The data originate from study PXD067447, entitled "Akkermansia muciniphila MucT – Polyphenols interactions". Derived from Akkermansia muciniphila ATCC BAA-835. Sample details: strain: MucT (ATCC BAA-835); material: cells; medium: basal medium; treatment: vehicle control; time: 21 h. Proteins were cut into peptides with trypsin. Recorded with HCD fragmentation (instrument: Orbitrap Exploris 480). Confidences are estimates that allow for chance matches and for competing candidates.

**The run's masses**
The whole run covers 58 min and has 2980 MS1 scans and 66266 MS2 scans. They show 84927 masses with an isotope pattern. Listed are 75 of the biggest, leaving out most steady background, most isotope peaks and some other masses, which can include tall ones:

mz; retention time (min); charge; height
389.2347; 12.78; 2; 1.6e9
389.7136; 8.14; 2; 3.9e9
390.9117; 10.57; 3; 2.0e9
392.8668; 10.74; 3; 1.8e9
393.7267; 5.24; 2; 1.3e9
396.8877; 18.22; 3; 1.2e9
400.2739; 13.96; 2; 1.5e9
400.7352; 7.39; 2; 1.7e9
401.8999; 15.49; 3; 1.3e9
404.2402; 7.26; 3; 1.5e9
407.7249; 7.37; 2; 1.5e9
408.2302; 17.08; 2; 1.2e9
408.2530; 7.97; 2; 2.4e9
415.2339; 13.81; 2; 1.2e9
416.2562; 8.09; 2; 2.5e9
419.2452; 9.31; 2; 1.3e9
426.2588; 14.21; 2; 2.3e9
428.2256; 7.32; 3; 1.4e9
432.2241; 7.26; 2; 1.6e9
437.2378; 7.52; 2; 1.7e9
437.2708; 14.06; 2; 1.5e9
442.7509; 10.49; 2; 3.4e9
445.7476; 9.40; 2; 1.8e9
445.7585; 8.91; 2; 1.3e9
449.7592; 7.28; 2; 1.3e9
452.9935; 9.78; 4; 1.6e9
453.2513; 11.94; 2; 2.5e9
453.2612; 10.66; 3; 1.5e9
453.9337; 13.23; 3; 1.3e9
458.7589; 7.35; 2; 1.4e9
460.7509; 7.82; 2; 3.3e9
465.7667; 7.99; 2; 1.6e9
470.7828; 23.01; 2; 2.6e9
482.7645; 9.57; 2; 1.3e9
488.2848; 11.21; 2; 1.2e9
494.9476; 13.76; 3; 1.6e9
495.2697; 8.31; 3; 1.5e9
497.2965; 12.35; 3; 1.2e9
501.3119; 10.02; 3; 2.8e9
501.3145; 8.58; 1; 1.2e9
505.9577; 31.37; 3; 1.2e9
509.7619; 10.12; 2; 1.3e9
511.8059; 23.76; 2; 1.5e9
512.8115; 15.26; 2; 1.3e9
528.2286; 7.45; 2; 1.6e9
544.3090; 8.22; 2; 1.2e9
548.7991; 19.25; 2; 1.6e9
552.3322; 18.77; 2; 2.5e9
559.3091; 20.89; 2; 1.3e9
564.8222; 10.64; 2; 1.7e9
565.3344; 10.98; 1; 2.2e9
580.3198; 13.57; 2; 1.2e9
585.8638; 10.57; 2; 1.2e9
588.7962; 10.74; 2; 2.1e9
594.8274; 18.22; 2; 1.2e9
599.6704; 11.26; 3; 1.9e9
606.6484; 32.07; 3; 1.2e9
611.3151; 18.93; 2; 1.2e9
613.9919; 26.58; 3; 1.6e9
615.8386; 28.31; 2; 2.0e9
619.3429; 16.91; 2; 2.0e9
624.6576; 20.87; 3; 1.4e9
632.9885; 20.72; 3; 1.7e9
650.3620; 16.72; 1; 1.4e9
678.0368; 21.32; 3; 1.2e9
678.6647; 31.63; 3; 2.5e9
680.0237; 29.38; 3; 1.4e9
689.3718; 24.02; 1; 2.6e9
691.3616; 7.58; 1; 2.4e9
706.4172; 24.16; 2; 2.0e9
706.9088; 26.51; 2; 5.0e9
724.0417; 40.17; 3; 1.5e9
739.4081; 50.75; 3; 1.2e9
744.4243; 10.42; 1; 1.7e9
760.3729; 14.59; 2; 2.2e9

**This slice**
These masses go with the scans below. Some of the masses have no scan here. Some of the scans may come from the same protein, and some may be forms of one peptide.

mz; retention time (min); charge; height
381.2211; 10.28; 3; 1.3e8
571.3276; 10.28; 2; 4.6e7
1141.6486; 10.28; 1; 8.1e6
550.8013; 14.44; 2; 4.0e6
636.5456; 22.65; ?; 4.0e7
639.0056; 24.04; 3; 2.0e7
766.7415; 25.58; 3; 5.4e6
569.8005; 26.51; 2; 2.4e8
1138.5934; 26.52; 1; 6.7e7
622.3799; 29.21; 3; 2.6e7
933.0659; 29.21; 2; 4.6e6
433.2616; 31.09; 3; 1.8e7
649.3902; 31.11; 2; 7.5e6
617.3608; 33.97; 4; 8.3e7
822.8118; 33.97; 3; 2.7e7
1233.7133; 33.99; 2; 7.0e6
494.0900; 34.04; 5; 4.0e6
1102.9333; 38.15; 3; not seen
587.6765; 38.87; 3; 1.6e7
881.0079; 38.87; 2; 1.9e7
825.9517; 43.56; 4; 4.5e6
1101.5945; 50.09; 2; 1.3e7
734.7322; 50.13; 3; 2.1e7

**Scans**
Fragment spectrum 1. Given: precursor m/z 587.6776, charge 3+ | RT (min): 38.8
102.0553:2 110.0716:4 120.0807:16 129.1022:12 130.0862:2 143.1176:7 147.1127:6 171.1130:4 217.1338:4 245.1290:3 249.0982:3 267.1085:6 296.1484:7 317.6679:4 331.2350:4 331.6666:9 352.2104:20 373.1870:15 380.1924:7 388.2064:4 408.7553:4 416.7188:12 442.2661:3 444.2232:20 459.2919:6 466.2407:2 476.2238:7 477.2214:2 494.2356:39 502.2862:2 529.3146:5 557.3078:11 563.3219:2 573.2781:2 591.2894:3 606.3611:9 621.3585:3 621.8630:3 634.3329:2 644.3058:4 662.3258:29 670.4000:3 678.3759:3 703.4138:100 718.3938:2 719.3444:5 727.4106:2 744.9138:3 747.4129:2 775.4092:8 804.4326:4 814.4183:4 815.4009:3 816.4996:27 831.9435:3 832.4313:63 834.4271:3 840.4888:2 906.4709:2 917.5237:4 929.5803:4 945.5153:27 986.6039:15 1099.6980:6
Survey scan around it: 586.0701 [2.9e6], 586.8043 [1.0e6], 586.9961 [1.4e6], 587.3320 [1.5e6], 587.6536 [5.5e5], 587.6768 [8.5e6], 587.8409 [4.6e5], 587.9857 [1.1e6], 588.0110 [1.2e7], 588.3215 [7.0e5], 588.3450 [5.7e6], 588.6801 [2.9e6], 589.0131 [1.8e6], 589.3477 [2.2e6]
Annotated peaks: 703.41 -> y6 | 832.43 -> b8 | 494.24 -> b4 | 662.33 -> b6 | 816.50 -> y7 | 945.52 -> b9 | 352.21 -> y6²⁺ | 444.22 -> int(PFQA) | 120.08 -> imm. F | 986.60 -> y9 | 373.19 -> int(PFQ) | 416.72 -> b8²⁺ | 129.10 -> y1-H2O | 557.31 -> int(PFQAL) | 606.36 -> y5 | 331.67 -> b6²⁺ | 775.41 -> b7 | 476.22 -> b4-H2O | 143.12 -> int(LG-CO) | 380.19 -> b3 | 296.15 -> b5²⁺ | 267.11 -> b2 | 147.11 -> y1 | 459.29 -> y4 | 408.76 -> y7²⁺ | 331.24 -> y3 | 814.42 -> b8-H2O | 804.43 -> a8 | 217.13 -> int(PF-CO) | 110.07 -> imm. H | 929.58 -> y8 | 917.52 -> a9 | 388.21 -> b7²⁺ | 171.11 -> int(LG) | 591.29 -> b5 | 815.40 -> b8-NH3 | 245.13 -> int(PF) | 249.10 -> b2-H2O | 442.27 -> y4-NH3 | 102.06 -> a1 | 130.09 -> y1-NH3 | 573.28 -> b5-H2O | 466.24 -> a4 | 747.41 -> a7 | 634.33 -> a6
Best match: EHINPALGILPFQALK
Certainty: 0.99
From: Succinate--CoA ligase [ADP-forming] subunit beta (sucC, B2UMH5)

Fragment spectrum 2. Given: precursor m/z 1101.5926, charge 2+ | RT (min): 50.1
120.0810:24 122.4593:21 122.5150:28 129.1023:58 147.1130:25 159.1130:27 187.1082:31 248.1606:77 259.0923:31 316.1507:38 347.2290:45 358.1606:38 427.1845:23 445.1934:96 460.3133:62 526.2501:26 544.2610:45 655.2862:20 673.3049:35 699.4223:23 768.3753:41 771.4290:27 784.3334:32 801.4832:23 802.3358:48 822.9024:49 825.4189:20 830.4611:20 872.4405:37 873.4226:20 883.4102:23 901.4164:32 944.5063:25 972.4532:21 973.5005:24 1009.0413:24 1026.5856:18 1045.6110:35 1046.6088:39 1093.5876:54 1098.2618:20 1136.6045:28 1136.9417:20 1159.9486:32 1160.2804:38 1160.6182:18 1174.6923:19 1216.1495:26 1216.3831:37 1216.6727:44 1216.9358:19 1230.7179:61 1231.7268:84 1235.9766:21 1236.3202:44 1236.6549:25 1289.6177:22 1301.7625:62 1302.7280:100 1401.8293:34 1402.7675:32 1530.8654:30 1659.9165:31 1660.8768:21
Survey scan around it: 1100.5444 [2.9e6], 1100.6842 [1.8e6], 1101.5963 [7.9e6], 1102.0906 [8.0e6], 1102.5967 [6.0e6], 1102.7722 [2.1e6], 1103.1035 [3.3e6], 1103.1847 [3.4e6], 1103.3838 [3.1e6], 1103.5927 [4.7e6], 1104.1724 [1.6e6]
Annotated peaks: 445.19 -> b4 | 1231.73 -> y11 13C | 248.16 -> y2 | 460.31 -> y4 | 1301.76 -> y12 | 1230.72 -> y11 | 129.10 -> y1-H2O | 347.23 -> y3 | 544.26 -> b5 | 1046.61 -> y9 13C | 316.15 -> b3 | 358.16 -> int(VEE) | 673.30 -> b6 | 1045.61 -> y9 | 784.33 -> b7-H2O | 901.42 -> b8 | 187.11 -> b2 | 159.11 -> a2 | 526.25 -> b5-H2O | 147.11 -> y1 | 883.41 -> b8-H2O | 801.48 -> y7 | 427.18 -> b4-H2O | 972.45 -> b9 | 873.42 -> a8
Best match: SVEEVEEVAGKMLNQVLVTK
Certainty: 0.99
From: Succinate--CoA ligase [ADP-forming] subunit beta (sucC, B2UMH5)

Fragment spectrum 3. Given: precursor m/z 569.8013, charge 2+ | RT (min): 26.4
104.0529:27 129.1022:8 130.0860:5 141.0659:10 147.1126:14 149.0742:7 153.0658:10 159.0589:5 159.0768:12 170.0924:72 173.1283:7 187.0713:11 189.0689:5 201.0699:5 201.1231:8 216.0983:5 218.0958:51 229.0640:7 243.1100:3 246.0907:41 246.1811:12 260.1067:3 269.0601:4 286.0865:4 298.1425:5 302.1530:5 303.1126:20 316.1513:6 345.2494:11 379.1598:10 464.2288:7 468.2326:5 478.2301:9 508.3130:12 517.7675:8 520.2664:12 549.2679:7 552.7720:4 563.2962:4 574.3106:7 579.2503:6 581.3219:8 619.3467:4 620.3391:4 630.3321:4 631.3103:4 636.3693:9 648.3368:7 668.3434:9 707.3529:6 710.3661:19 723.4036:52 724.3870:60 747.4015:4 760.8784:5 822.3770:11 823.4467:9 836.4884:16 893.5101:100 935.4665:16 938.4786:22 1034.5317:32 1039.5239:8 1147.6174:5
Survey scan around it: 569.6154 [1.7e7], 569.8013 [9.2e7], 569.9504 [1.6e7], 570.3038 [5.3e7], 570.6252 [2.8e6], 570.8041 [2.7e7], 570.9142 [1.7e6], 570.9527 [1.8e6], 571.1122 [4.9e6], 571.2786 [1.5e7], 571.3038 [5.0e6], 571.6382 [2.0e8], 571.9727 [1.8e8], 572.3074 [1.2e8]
Annotated peaks: 893.51 -> y8 | 723.40 -> y6 | 218.10 -> a2 | 246.09 -> b2 | 104.05 -> imm. M | 303.11 -> b3 | 836.49 -> y7 | 147.11 -> y1 | 508.31 -> y4 | 246.18 -> y2 | 345.25 -> y3 | 379.16 -> int(SQY) | 478.23 -> int(SQYV) | 636.37 -> y5 | 201.12 -> int(LS) | 129.10 -> y1-H2O | 229.06 -> b2-NH3 | 173.13 -> int(LS-CO) | 216.10 -> int(SQ) | 130.09 -> y1-NH3 | 189.07 -> int(MG) | 302.15 -> int(MGL) | 286.09 -> b3-NH3 | 619.35 -> y5-NH3
Best match: NMGLSQYVVK
Certainty: 0.99
From: Succinate--CoA ligase [ADP-forming] subunit beta (sucC, B2UMH5)
Likely co-fragmented peptide: GEGQGMLVLDKDMSAR (3+, m/z 569.62): 187.07 -> b2 | 464.23 -> y4 | 707.35 -> y6 | 822.38 -> y7 | 935.47 -> y8 | 1034.53 -> y9 | 1147.62 -> y10

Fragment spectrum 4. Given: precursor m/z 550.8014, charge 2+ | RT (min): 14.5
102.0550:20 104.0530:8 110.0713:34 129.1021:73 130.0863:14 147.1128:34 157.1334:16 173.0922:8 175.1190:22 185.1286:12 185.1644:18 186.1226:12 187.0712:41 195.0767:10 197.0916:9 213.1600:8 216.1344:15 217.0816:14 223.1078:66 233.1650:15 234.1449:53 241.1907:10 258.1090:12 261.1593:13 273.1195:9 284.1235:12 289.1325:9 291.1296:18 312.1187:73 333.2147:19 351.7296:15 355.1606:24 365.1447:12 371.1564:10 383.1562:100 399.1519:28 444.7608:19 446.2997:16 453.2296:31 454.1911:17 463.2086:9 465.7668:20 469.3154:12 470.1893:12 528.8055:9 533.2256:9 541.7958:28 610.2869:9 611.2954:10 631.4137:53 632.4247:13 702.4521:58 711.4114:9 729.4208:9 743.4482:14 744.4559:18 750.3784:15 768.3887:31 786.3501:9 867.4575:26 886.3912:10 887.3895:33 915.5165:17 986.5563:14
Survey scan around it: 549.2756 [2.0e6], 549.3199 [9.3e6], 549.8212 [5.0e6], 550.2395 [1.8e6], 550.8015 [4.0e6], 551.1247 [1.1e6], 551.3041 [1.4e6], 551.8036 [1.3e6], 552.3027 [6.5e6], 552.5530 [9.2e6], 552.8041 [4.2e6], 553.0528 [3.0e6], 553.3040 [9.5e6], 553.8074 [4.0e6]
Annotated peaks: 129.10 -> y1-H2O | 702.45 -> y7 | 234.14 -> y2 | 631.41 -> y6 | 147.11 -> y1 | 768.39 -> b8 | 541.80 -> parent-H2O²⁺ | 399.15 -> b4 | 867.46 -> b9 | 102.06 -> imm. E | 444.76 -> y9²⁺ | 333.21 -> y3 | 446.30 -> y4 | 750.38 -> b8-H2O | 351.73 -> y7²⁺ | 216.13 -> y2-H2O | 130.09 -> y1-NH3 | 470.19 -> b5 | 258.11 -> int(GEA) | 371.16 -> a4 | 195.08 -> b2-H2O
Best match: [Gln->pyro-Glu]-QTGEAGKLVSK
Certainty: 0.99
From: Succinate--CoA ligase [ADP-forming] subunit beta (sucC, B2UMH5)

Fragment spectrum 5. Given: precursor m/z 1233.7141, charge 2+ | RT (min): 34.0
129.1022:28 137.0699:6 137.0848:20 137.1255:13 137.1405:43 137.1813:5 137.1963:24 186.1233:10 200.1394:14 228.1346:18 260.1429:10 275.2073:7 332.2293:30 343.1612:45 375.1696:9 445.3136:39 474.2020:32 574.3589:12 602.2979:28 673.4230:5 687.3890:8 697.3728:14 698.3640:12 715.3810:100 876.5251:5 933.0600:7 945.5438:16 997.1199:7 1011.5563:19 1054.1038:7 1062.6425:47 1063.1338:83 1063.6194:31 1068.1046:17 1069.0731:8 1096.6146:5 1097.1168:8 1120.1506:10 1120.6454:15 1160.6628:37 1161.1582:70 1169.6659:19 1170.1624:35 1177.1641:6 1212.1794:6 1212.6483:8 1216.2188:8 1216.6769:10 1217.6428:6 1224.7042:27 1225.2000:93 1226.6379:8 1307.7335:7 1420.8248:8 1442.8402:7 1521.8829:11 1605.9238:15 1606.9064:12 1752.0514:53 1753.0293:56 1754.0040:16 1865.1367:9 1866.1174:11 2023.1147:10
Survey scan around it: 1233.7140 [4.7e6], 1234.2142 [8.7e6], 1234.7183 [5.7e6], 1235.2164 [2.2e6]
Annotated peaks: 715.38 -> b6 | 1225.20 -> parent-NH3²⁺ | 1161.16 -> b21²⁺ 13C | 1752.05 -> y16 | 1062.64 -> y19²⁺ | 343.16 -> b3 | 445.31 -> y4 | 1160.66 -> b21²⁺ | 474.20 -> b4 | 332.23 -> y3 | 602.30 -> b5 | 129.10 -> y1-H2O | 1224.70 -> parent-H2O²⁺ | 1011.56 -> b18²⁺ | 1169.67 -> y11-H2O | 228.13 -> b2 | 1068.10 -> b19²⁺ | 945.54 -> y9 | 1120.65 -> y20²⁺ 13C | 200.14 -> a2 | 697.37 -> b6-H2O | 574.36 -> y5 | 698.36 -> b6-NH3 | 1521.88 -> b13 | 186.12 -> int(GK) | 260.14 -> int(MK) | 1120.15 -> y20²⁺ | 375.17 -> int(DMK) | 1865.14 -> y17 | 687.39 -> a6 | 1097.12 -> b20²⁺ 13C | 1442.84 -> y13 | 275.21 -> y2 | 933.06 -> y17²⁺ | 1054.10 -> y19-NH3²⁺ | 997.12 -> y18²⁺ | 673.42 -> y6 | 876.53 -> y16²⁺ | 1096.61 -> b20²⁺
Best match: NIDMKIPLVVRLEGTNVEIGKK
Certainty: 0.99
From: Succinate--CoA ligase [ADP-forming] subunit beta (sucC, B2UMH5)

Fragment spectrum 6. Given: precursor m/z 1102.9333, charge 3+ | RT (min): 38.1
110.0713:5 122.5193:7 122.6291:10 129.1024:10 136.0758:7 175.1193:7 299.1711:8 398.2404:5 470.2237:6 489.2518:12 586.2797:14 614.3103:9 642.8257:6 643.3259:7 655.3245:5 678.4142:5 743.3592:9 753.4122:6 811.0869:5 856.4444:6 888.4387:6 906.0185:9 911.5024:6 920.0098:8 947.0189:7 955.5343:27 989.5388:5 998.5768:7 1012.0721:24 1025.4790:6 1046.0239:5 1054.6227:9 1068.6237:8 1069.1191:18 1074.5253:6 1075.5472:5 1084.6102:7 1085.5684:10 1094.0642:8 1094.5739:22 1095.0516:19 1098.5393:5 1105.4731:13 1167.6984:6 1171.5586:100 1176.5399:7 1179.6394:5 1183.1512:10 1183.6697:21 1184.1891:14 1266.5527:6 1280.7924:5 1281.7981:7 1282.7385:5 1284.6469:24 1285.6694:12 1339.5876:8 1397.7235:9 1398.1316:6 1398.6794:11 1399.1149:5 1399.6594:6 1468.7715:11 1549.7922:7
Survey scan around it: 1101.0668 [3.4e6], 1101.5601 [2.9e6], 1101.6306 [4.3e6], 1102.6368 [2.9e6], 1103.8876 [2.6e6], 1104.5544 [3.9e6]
Annotated peaks: 1171.56 -> y11 | 955.53 -> b19²⁺ | 1012.07 -> b20²⁺ | 1284.65 -> y12 | 1069.12 -> b21²⁺ 13C | 586.28 -> y11²⁺ | 1468.77 -> y14 | 129.10 -> y1-H2O | 614.31 -> b6 | 743.36 -> b7 | 1397.72 -> y13 | 1068.62 -> b21²⁺ | 920.01 -> b18²⁺ | 947.02 -> b19-NH3²⁺ | 643.33 -> y12²⁺ 13C | 642.83 -> y12²⁺ | 856.44 -> b8 | 888.44 -> y8 | 911.50 -> b18-NH3²⁺ | 1074.53 -> y10 | 1282.74 -> b12
Best match: LEGTNVEIGKKILADSGIAIIPADNLDEAAQK
Certainty: 0.90
From: Succinate--CoA ligase [ADP-forming] subunit beta (sucC, B2UMH5)

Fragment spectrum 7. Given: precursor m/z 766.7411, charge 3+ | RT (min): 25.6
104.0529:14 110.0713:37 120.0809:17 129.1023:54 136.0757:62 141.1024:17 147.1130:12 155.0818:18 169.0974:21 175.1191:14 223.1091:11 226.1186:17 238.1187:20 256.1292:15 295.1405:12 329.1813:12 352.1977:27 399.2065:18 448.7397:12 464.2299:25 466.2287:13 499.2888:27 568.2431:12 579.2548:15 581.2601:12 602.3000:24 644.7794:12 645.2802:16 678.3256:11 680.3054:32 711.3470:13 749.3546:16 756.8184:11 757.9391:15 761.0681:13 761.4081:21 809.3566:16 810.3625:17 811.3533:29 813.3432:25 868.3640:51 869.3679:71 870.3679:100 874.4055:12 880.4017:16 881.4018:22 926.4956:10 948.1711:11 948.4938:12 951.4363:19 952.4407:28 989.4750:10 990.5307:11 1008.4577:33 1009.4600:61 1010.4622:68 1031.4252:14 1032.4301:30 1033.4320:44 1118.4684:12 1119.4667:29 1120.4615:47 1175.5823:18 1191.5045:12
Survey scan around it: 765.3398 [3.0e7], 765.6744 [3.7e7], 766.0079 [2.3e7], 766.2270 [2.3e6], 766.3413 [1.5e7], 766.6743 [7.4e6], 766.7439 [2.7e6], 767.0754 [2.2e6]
Annotated peaks: 129.10 -> y1-H2O | 110.07 -> imm. H | 761.41 -> parent-NH3³⁺ 13C | 399.21 -> b8²⁺ | 1175.58 -> y11 | 120.08 -> imm. F | 761.07 -> parent-NH3³⁺ | 448.74 -> b9²⁺ | 147.11 -> y1 | 990.53 -> y19²⁺ | 926.50 -> y18²⁺ | 989.48 -> y9
Best match: NGFKGGVHVVKSVEEVEEVAGK
Certainty: 0.90
From: Succinate--CoA ligase [ADP-forming] subunit beta (sucC, B2UMH5)
Likely co-fragmented peptide: TLHPDNMAAGPASYGMTDTMGR (3+, m/z 765.34): 175.12 -> y1 | 352.20 -> b3 | 464.23 -> y4 | 579.25 -> y5 | 678.33 -> b6 | 680.31 -> y6 | 809.36 -> b7 | 868.36 -> y8 | 880.40 -> b8 | 951.44 -> b9 | 1008.46 -> b10 | 1031.43 -> y9 | 1118.47 -> y10

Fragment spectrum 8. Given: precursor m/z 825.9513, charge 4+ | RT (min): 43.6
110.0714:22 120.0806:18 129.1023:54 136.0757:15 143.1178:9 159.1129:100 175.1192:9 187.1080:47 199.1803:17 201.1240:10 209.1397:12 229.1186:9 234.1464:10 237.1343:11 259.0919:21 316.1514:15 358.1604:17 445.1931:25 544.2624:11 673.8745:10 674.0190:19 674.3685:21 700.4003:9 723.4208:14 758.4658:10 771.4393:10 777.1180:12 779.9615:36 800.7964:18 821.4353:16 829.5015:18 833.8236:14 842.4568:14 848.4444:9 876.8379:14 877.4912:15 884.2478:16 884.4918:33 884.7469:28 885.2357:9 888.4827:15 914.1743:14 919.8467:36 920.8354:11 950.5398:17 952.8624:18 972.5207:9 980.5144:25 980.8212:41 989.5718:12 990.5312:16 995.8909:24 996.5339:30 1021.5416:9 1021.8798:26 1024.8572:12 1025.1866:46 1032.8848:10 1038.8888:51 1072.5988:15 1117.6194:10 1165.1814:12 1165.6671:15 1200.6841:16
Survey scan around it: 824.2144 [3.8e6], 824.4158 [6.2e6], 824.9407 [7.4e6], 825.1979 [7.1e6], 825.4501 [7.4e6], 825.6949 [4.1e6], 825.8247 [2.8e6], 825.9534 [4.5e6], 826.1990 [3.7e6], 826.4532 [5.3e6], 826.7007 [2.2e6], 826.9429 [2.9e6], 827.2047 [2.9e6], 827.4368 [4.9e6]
Relative to scan 2, this peptide measures about 1098.61 Da heavier. Recurring here: that scan's b2, b3, b4 and b5.
Annotated peaks: 159.11 -> a2 | 129.10 -> y1-H2O | 1038.89 -> y29³⁺ | 187.11 -> b2 | 919.85 -> y26³⁺ | 779.96 -> y15²⁺ | 445.19 -> b4 | 995.89 -> y28³⁺ | 259.09 -> int(EE) | 800.80 -> y23³⁺ | 952.86 -> y27³⁺ | 829.50 -> y16²⁺ | 950.54 -> y18²⁺ | 358.16 -> int(VEE) | 821.44 -> parent-H2O⁴⁺ | 1200.68 -> y23²⁺ | 1072.60 -> y20²⁺ | 316.15 -> b3 | 723.42 -> y14²⁺ | 833.82 -> y24³⁺ | 876.84 -> y25³⁺ | 777.12 -> y22³⁺ | 989.57 -> y10 | 1165.18 -> y22²⁺ | 544.26 -> b5 | 1117.62 -> y11 | 771.44 -> y15-NH3²⁺ | 673.87 -> y13²⁺ | 201.12 -> int(VT) | 234.15 -> y2 | 229.12 -> int(VE) | 972.52 -> y10-NH3
Best match: SVEEVEEVAGKMLNQVLVTKQTGEAGKLVSK
Certainty: 0.99
From: Succinate--CoA ligase [ADP-forming] subunit beta (sucC, B2UMH5)

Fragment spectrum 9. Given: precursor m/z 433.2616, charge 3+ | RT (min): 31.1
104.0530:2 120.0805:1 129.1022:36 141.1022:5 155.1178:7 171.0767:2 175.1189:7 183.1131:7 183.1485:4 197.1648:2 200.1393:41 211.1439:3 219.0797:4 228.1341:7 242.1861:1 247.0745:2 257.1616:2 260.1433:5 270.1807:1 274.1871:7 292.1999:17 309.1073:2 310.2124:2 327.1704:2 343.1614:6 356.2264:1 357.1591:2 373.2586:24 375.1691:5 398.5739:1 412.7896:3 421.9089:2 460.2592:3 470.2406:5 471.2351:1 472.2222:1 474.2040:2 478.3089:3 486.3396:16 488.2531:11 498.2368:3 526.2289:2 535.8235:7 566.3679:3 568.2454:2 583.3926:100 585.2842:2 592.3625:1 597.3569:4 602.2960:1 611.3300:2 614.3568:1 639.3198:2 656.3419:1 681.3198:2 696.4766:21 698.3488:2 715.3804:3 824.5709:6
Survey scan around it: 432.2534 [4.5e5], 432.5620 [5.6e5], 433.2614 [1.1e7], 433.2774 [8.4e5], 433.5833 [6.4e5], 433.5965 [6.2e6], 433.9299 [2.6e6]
Compared with scan 5, the neutral mass is about 1168.65 Da lighter. Recurring here: scan 5's b2, b3, b4, b5 and b6. Shifted by that mass, divided by the ion's charge: scan 5's y13 to 274.19 (y2 here), y16 to 583.39 (y5 here), y16²⁺ to 292.20 (y5²⁺ here), y17 to 696.48 (y6 here), y18²⁺ to 412.79 (y7²⁺ here).
Annotated peaks: 583.39 -> y5 | 200.14 -> a2 | 373.26 -> y3 | 696.48 -> y6 | 292.20 -> y5²⁺ | 486.34 -> y4 | 488.25 -> int(IDMK) | 535.82 -> y9²⁺ | 175.12 -> y1 | 274.19 -> y2 | 228.13 -> b2 | 343.16 -> b3 | 824.57 -> y7 | 260.14 -> int(MK) | 375.17 -> int(DMK) | 183.15 -> int(IP-CO) | 219.08 -> int(DM-CO) | 211.14 -> int(IP) | 412.79 -> y7²⁺ | 715.38 -> b6 | 478.31 -> y8²⁺ | 566.37 -> y5-NH3 | 310.21 -> int(PLV) | 474.20 -> b4 | 104.05 -> imm. M | 698.35 -> b6-NH3 | 247.07 -> int(DM) | 257.16 -> y2-NH3 | 602.30 -> b5 | 356.23 -> y3-NH3 | 242.19 -> int(KI) | 592.36 -> y10²⁺
Best match: NIDMKIPLVVR
Certainty: 0.99
From: Succinate--CoA ligase [ADP-forming] subunit beta (sucC, B2UMH5)

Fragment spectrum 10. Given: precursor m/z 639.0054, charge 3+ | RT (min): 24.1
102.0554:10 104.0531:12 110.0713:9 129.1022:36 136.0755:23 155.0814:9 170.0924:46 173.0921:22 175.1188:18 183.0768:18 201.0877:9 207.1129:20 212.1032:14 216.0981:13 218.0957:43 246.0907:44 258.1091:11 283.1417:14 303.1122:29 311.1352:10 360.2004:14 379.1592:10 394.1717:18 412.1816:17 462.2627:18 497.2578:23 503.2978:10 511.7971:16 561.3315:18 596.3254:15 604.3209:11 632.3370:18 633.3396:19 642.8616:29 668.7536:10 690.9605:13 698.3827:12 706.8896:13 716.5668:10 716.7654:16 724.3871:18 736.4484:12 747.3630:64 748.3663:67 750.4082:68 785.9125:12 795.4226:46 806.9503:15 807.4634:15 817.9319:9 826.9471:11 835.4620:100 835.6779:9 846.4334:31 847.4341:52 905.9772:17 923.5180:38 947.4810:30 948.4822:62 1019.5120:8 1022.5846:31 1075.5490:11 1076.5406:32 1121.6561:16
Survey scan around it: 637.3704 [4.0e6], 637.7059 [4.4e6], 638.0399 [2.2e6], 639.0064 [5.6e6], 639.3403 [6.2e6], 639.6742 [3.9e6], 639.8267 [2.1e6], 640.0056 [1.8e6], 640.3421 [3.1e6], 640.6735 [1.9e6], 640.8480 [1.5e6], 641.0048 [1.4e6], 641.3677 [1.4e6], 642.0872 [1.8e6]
Relative to scan 3, this peptide measures about 776.41 Da heavier. Recurring here: that scan's b2 and b3. Shifted by that mass: that scan's y1 to 923.52 (y9 here), y2 to 1022.58 (y10 here), y3 to 1121.66 (y11 here).
Annotated peaks: 835.46 -> y16²⁺ | 750.41 -> y14²⁺ | 795.42 -> y8 | 246.09 -> b2 | 218.10 -> a2 | 923.52 -> y9 | 1022.58 -> y10 | 303.11 -> b3 | 642.86 -> y12²⁺ | 136.08 -> imm. Y | 497.26 -> y5 | 561.33 -> y11²⁺ | 724.39 -> y7 | 462.26 -> y9²⁺ | 175.12 -> y1 | 511.80 -> y10²⁺ | 1121.66 -> y11 | 596.33 -> y6 | 806.95 -> y15²⁺ | 360.20 -> y4 | 706.89 -> y13²⁺ | 216.10 -> int(SQ) | 698.38 -> y13-NH3²⁺ | 104.05 -> imm. M | 826.95 -> y16-NH3²⁺ | 379.16 -> int(SQY) | 110.07 -> imm. H
Best match: NMGLSQYVVKAQVHAGGR
Certainty: 0.99
From: Succinate--CoA ligase [ADP-forming] subunit beta (sucC, B2UMH5)

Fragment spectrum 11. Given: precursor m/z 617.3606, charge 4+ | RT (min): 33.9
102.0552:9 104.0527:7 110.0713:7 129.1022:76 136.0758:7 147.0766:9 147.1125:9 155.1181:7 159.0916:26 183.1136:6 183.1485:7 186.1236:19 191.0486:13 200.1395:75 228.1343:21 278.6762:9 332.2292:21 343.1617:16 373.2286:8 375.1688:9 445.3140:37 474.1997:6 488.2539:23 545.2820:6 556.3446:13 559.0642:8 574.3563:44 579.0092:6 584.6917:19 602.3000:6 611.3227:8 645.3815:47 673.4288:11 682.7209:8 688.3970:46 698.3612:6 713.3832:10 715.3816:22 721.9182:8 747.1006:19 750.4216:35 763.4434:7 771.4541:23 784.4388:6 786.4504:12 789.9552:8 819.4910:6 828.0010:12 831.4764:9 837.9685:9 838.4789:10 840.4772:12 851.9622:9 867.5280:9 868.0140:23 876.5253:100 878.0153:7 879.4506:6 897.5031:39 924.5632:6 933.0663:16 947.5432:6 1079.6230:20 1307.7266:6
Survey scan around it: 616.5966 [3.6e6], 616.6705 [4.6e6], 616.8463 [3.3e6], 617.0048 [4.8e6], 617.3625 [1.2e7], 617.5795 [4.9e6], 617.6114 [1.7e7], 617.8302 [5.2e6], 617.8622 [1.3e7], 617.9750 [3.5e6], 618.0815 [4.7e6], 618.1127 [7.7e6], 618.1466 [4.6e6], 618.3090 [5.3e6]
The same neutral mass as scan 5, at another charge and at about the same time. Shared peaks include that scan's b5, b6, y3, y4, y5, y6, y16²⁺ and y17²⁺.
Annotated peaks: 876.53 -> y16²⁺ | 129.10 -> y1-H2O | 200.14 -> a2 | 574.36 -> y5 | 897.50 -> b16²⁺ | 445.31 -> y4 | 771.45 -> y14²⁺ | 868.01 -> y16-NH3²⁺ | 488.25 -> int(IDMK) | 715.38 -> b6 | 228.13 -> b2 | 332.23 -> y3 | 186.12 -> int(GK) | 747.10 -> y20³⁺ | 584.69 -> y16³⁺ | 343.16 -> b3 | 933.07 -> y17²⁺ | 556.34 -> y5-H2O | 828.00 -> y15²⁺ | 840.48 -> b15²⁺ | 673.43 -> y6 | 375.17 -> int(DMK) | 831.48 -> b15-H2O²⁺ | 102.06 -> imm. E | 147.11 -> y1 | 278.68 -> y5-H2O²⁺ | 721.92 -> y13²⁺ | 789.96 -> b14²⁺ | 373.23 -> int(MKI) | 104.05 -> imm. M | 602.30 -> b5 | 474.20 -> b4 | 819.49 -> y15-NH3²⁺ | 698.36 -> b6-NH3
Best match: NIDMKIPLVVRLEGTNVEIGKK
Certainty: 0.99
From: Succinate--CoA ligase [ADP-forming] subunit beta (sucC, B2UMH5)

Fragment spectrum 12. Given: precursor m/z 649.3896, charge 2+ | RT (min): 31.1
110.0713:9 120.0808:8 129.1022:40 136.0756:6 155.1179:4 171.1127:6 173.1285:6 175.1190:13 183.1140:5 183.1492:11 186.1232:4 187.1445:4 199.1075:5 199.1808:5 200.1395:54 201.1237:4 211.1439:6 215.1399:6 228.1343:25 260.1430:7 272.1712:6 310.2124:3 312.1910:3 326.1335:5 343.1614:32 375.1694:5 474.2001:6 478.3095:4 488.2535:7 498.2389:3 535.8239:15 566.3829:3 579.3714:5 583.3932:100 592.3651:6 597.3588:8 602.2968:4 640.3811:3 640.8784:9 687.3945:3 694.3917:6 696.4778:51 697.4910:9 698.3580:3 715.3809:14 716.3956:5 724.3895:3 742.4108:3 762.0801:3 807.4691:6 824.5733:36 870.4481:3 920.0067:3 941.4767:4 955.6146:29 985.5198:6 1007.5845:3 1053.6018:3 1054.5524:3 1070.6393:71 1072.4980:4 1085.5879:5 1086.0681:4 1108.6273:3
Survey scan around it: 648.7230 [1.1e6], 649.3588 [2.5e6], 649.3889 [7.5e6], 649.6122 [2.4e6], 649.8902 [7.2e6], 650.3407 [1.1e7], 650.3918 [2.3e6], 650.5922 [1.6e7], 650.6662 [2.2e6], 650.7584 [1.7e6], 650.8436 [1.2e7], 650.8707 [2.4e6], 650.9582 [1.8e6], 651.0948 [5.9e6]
Same neutral mass as scan 9, in a different charge state and at about the same time. Shared peaks include scan 9's b6, y1, y5, y6, y7, y8²⁺, y9²⁺ and y10²⁺.
Annotated peaks: 583.39 -> y5 | 1070.64 -> y9 | 200.14 -> a2 | 696.48 -> y6 | 824.57 -> y7 | 343.16 -> b3 | 955.61 -> y8 | 228.13 -> b2 | 535.82 -> y9²⁺ | 715.38 -> b6 | 175.12 -> y1 | 183.15 -> int(IP-CO) | 640.88 -> parent-NH3²⁺ | 488.25 -> int(IDMK) | 260.14 -> int(MK) | 592.37 -> y10²⁺ | 474.20 -> b4 | 211.14 -> int(IP) | 326.13 -> b3-NH3 | 375.17 -> int(DMK) | 602.30 -> b5 | 478.31 -> y8²⁺ | 698.36 -> b6-NH3 | 310.21 -> int(PLV) | 640.38 -> parent-H2O²⁺
Best match: NIDMKIPLVVR
Certainty: 0.99
From: Succinate--CoA ligase [ADP-forming] subunit beta (sucC, B2UMH5)
Likely co-fragmented peptide: TPIITVMGHVDHGKTSLLDYIRK (4+, m/z 649.36): 199.11 -> b2 | 312.19 -> b3 | 694.39 -> y5 | 807.47 -> y6 | 1007.58 -> y8

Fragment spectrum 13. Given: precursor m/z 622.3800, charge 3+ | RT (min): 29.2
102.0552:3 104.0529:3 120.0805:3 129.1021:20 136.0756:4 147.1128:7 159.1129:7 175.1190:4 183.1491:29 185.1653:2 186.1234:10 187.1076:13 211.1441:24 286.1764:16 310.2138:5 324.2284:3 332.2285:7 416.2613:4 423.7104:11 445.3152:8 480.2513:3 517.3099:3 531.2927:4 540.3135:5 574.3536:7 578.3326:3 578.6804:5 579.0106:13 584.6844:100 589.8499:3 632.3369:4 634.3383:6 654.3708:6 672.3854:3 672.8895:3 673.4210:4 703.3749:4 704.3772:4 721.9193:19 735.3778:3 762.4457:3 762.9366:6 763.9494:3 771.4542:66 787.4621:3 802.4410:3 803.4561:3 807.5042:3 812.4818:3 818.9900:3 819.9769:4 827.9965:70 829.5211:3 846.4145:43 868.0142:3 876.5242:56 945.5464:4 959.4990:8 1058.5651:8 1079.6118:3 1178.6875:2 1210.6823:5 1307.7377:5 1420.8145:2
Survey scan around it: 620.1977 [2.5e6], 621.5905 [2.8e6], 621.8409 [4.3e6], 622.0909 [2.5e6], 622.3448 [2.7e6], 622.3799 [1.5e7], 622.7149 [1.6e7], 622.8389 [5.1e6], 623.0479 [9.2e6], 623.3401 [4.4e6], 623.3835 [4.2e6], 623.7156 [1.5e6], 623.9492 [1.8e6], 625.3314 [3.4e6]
Compared with scan 11, this peptide measures about 601.30 Da lighter. Recurring here: that scan's y4, y5, y6, y13²⁺, y14²⁺, y15²⁺, y16²⁺ and y16³⁺.
Annotated peaks: 584.68 -> y16³⁺ | 828.00 -> y15²⁺ | 771.45 -> y14²⁺ | 876.52 -> y16²⁺ | 183.15 -> a2 | 211.14 -> b2 | 129.10 -> y1-H2O | 721.92 -> y13²⁺ | 186.12 -> int(GK) | 445.32 -> y4 | 147.11 -> y1 | 332.23 -> y3 | 574.35 -> y5 | 762.94 -> y14-NH3²⁺ | 310.21 -> int(PLV) | 673.42 -> y6 | 868.01 -> y16-NH3²⁺ | 818.99 -> y15-H2O²⁺ | 787.46 -> y7 | 762.45 -> y14-H2O²⁺ | 672.89 -> y12²⁺ 13C | 102.06 -> imm. E | 324.23 -> b3 | 672.39 -> y12²⁺ | 1420.81 -> b13
Best match: IPLVVRLEGTNVEIGKK
Certainty: 0.99
From: Succinate--CoA ligase [ADP-forming] subunit beta (sucC, B2UMH5)
Likely co-fragmented peptide: SVVLPDNMTIR (2+, m/z 622.84): 175.12 -> y1 | 187.11 -> b2 | 286.18 -> b3 | 634.34 -> y5 | 846.41 -> y7 | 959.50 -> y8 | 1058.57 -> y9

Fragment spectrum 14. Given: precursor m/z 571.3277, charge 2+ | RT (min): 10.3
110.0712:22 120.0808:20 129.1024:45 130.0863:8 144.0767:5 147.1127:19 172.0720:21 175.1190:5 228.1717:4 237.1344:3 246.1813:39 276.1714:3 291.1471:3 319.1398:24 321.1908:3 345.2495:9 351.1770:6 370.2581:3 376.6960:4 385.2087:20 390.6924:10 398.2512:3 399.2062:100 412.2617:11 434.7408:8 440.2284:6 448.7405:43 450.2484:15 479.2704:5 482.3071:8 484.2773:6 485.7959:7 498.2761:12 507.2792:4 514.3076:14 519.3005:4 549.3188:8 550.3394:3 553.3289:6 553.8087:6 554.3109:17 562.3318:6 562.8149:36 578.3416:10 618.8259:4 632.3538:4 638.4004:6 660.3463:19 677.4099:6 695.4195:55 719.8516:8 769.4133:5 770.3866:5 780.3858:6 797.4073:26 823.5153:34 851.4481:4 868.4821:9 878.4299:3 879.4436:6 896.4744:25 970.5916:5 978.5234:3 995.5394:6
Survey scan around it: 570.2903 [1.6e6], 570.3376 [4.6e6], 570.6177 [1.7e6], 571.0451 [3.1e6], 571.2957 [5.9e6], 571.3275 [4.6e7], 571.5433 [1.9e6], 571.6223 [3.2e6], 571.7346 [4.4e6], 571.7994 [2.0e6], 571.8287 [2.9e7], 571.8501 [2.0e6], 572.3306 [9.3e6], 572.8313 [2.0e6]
Relative to scan 7, the neutral mass is about 1156.56 Da lighter. Shared peaks include scan 7's b8²⁺, b9²⁺ and y1.
Annotated peaks: 399.21 -> b8²⁺ | 695.42 -> y7 | 129.10 -> y1-H2O | 448.74 -> b9²⁺ | 246.18 -> y2 | 562.81 -> parent-NH3²⁺ | 823.52 -> y8 | 797.41 -> b8 | 896.47 -> b9 | 319.14 -> b3 | 110.07 -> imm. H | 172.07 -> b2 | 120.08 -> imm. F | 660.35 -> b7 | 147.11 -> y1 | 514.31 -> y10²⁺ | 498.28 -> b10²⁺ | 412.26 -> y8²⁺ | 390.69 -> b8-NH3²⁺ | 345.25 -> y3 | 868.48 -> a9 | 482.31 -> y4 | 130.09 -> y1-NH3 | 485.80 -> y9²⁺ | 780.39 -> b8-NH3 | 440.23 -> b9-NH3²⁺ | 995.54 -> b10 | 638.40 -> y6 | 351.18 -> int(GGVH) | 879.44 -> b9-NH3 | 144.08 -> a2 | 769.41 -> a8 | 970.59 -> y9 | 228.17 -> y2-H2O | 632.35 -> a7 | 276.17 -> int(FK) | 237.13 -> int(VH) | 291.15 -> a3 | 978.52 -> b10-NH3
Best match: NGFKGGVHVVK
Certainty: 0.99
From: Succinate--CoA ligase [ADP-forming] subunit beta (sucC, B2UMH5)

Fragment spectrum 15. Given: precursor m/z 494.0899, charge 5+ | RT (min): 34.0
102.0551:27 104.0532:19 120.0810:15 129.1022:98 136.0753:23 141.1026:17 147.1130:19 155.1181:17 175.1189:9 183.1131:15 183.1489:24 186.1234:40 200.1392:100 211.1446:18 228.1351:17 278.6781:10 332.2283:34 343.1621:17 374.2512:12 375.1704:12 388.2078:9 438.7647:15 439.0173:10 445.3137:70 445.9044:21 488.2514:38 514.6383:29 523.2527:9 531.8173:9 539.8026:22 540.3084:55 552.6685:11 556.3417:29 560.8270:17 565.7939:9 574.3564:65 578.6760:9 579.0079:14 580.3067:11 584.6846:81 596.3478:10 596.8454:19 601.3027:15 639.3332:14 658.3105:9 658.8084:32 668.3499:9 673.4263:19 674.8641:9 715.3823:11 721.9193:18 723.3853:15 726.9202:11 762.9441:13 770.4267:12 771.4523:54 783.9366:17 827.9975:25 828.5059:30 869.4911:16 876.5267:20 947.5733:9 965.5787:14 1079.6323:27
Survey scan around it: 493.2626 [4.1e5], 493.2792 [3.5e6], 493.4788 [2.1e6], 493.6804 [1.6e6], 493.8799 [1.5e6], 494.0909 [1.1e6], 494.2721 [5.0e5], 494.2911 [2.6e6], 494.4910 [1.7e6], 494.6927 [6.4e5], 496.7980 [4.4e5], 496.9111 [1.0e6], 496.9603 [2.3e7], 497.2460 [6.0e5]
Same neutral mass as scan 11, in a different charge state and at about the same time. The peaks in common include scan 11's y4, y5, y6, y13²⁺, y14²⁺, y15²⁺, y16²⁺ and y16³⁺.
Annotated peaks: 200.14 -> a2 | 129.10 -> y1-H2O | 584.68 -> y16³⁺ | 445.31 -> y4 | 574.36 -> y5 | 771.45 -> y14²⁺ | 186.12 -> int(GK) | 488.25 -> int(IDMK) | 332.23 -> y3 | 828.51 -> y15²⁺ 13C | 514.64 -> y14³⁺ | 556.34 -> y5-H2O | 102.06 -> imm. E | 828.00 -> y15²⁺ | 183.15 -> int(IP-CO) | 876.53 -> y16²⁺ | 104.05 -> imm. M | 147.11 -> y1 | 673.43 -> y6 | 211.14 -> int(IP) | 721.92 -> y13²⁺ | 343.16 -> b3 | 228.14 -> b2 | 762.94 -> y14-NH3²⁺ | 375.17 -> int(DMK) | 715.38 -> b6 | 278.68 -> y5-H2O²⁺
Best match: NIDMKIPLVVRLEGTNVEIGKK
Certainty: 0.99
From: Succinate--CoA ligase [ADP-forming] subunit beta (sucC, B2UMH5)

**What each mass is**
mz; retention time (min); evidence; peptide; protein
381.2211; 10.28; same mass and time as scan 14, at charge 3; NGFKGGVHVVK; sucC
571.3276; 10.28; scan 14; NGFKGGVHVVK; sucC
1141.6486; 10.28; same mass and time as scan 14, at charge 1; NGFKGGVHVVK; sucC
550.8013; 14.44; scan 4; [Gln->pyro-Glu]-QTGEAGKLVSK; sucC
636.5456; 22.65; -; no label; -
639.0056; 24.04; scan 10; NMGLSQYVVKAQVHAGGR; sucC
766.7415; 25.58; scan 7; NGFKGGVHVVKSVEEVEEVAGK; sucC
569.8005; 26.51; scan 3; NMGLSQYVVK; sucC
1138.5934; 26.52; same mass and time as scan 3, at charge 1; NMGLSQYVVK; sucC
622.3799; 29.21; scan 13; IPLVVRLEGTNVEIGKK; sucC
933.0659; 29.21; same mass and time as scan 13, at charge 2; IPLVVRLEGTNVEIGKK; sucC
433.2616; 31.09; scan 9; NIDMKIPLVVR; sucC
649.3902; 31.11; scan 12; NIDMKIPLVVR; sucC
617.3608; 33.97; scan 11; NIDMKIPLVVRLEGTNVEIGKK; sucC
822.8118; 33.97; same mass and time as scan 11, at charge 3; NIDMKIPLVVRLEGTNVEIGKK; sucC
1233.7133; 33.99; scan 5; NIDMKIPLVVRLEGTNVEIGKK; sucC
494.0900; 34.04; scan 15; NIDMKIPLVVRLEGTNVEIGKK; sucC
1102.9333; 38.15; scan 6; LEGTNVEIGKKILADSGIAIIPADNLDEAAQK; sucC
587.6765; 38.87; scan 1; EHINPALGILPFQALK; sucC
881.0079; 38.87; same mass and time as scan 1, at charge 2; EHINPALGILPFQALK; sucC
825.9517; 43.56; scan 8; SVEEVEEVAGKMLNQVLVTKQTGEAGKLVSK; sucC
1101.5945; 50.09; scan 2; SVEEVEEVAGKMLNQVLVTK; sucC
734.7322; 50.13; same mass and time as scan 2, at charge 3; SVEEVEEVAGKMLNQVLVTK; sucC

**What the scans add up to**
- Scans 1, 2, 3, 4, 5, 6, 7, 8, 9, 10, 11, 12, 13, 14 and 15: 12 peptides of Succinate--CoA ligase [ADP-forming] subunit beta (sucC, B2UMH5). These scans cover residues 37-54, 61-102, 154-169 and 345-387 of its 393 residues.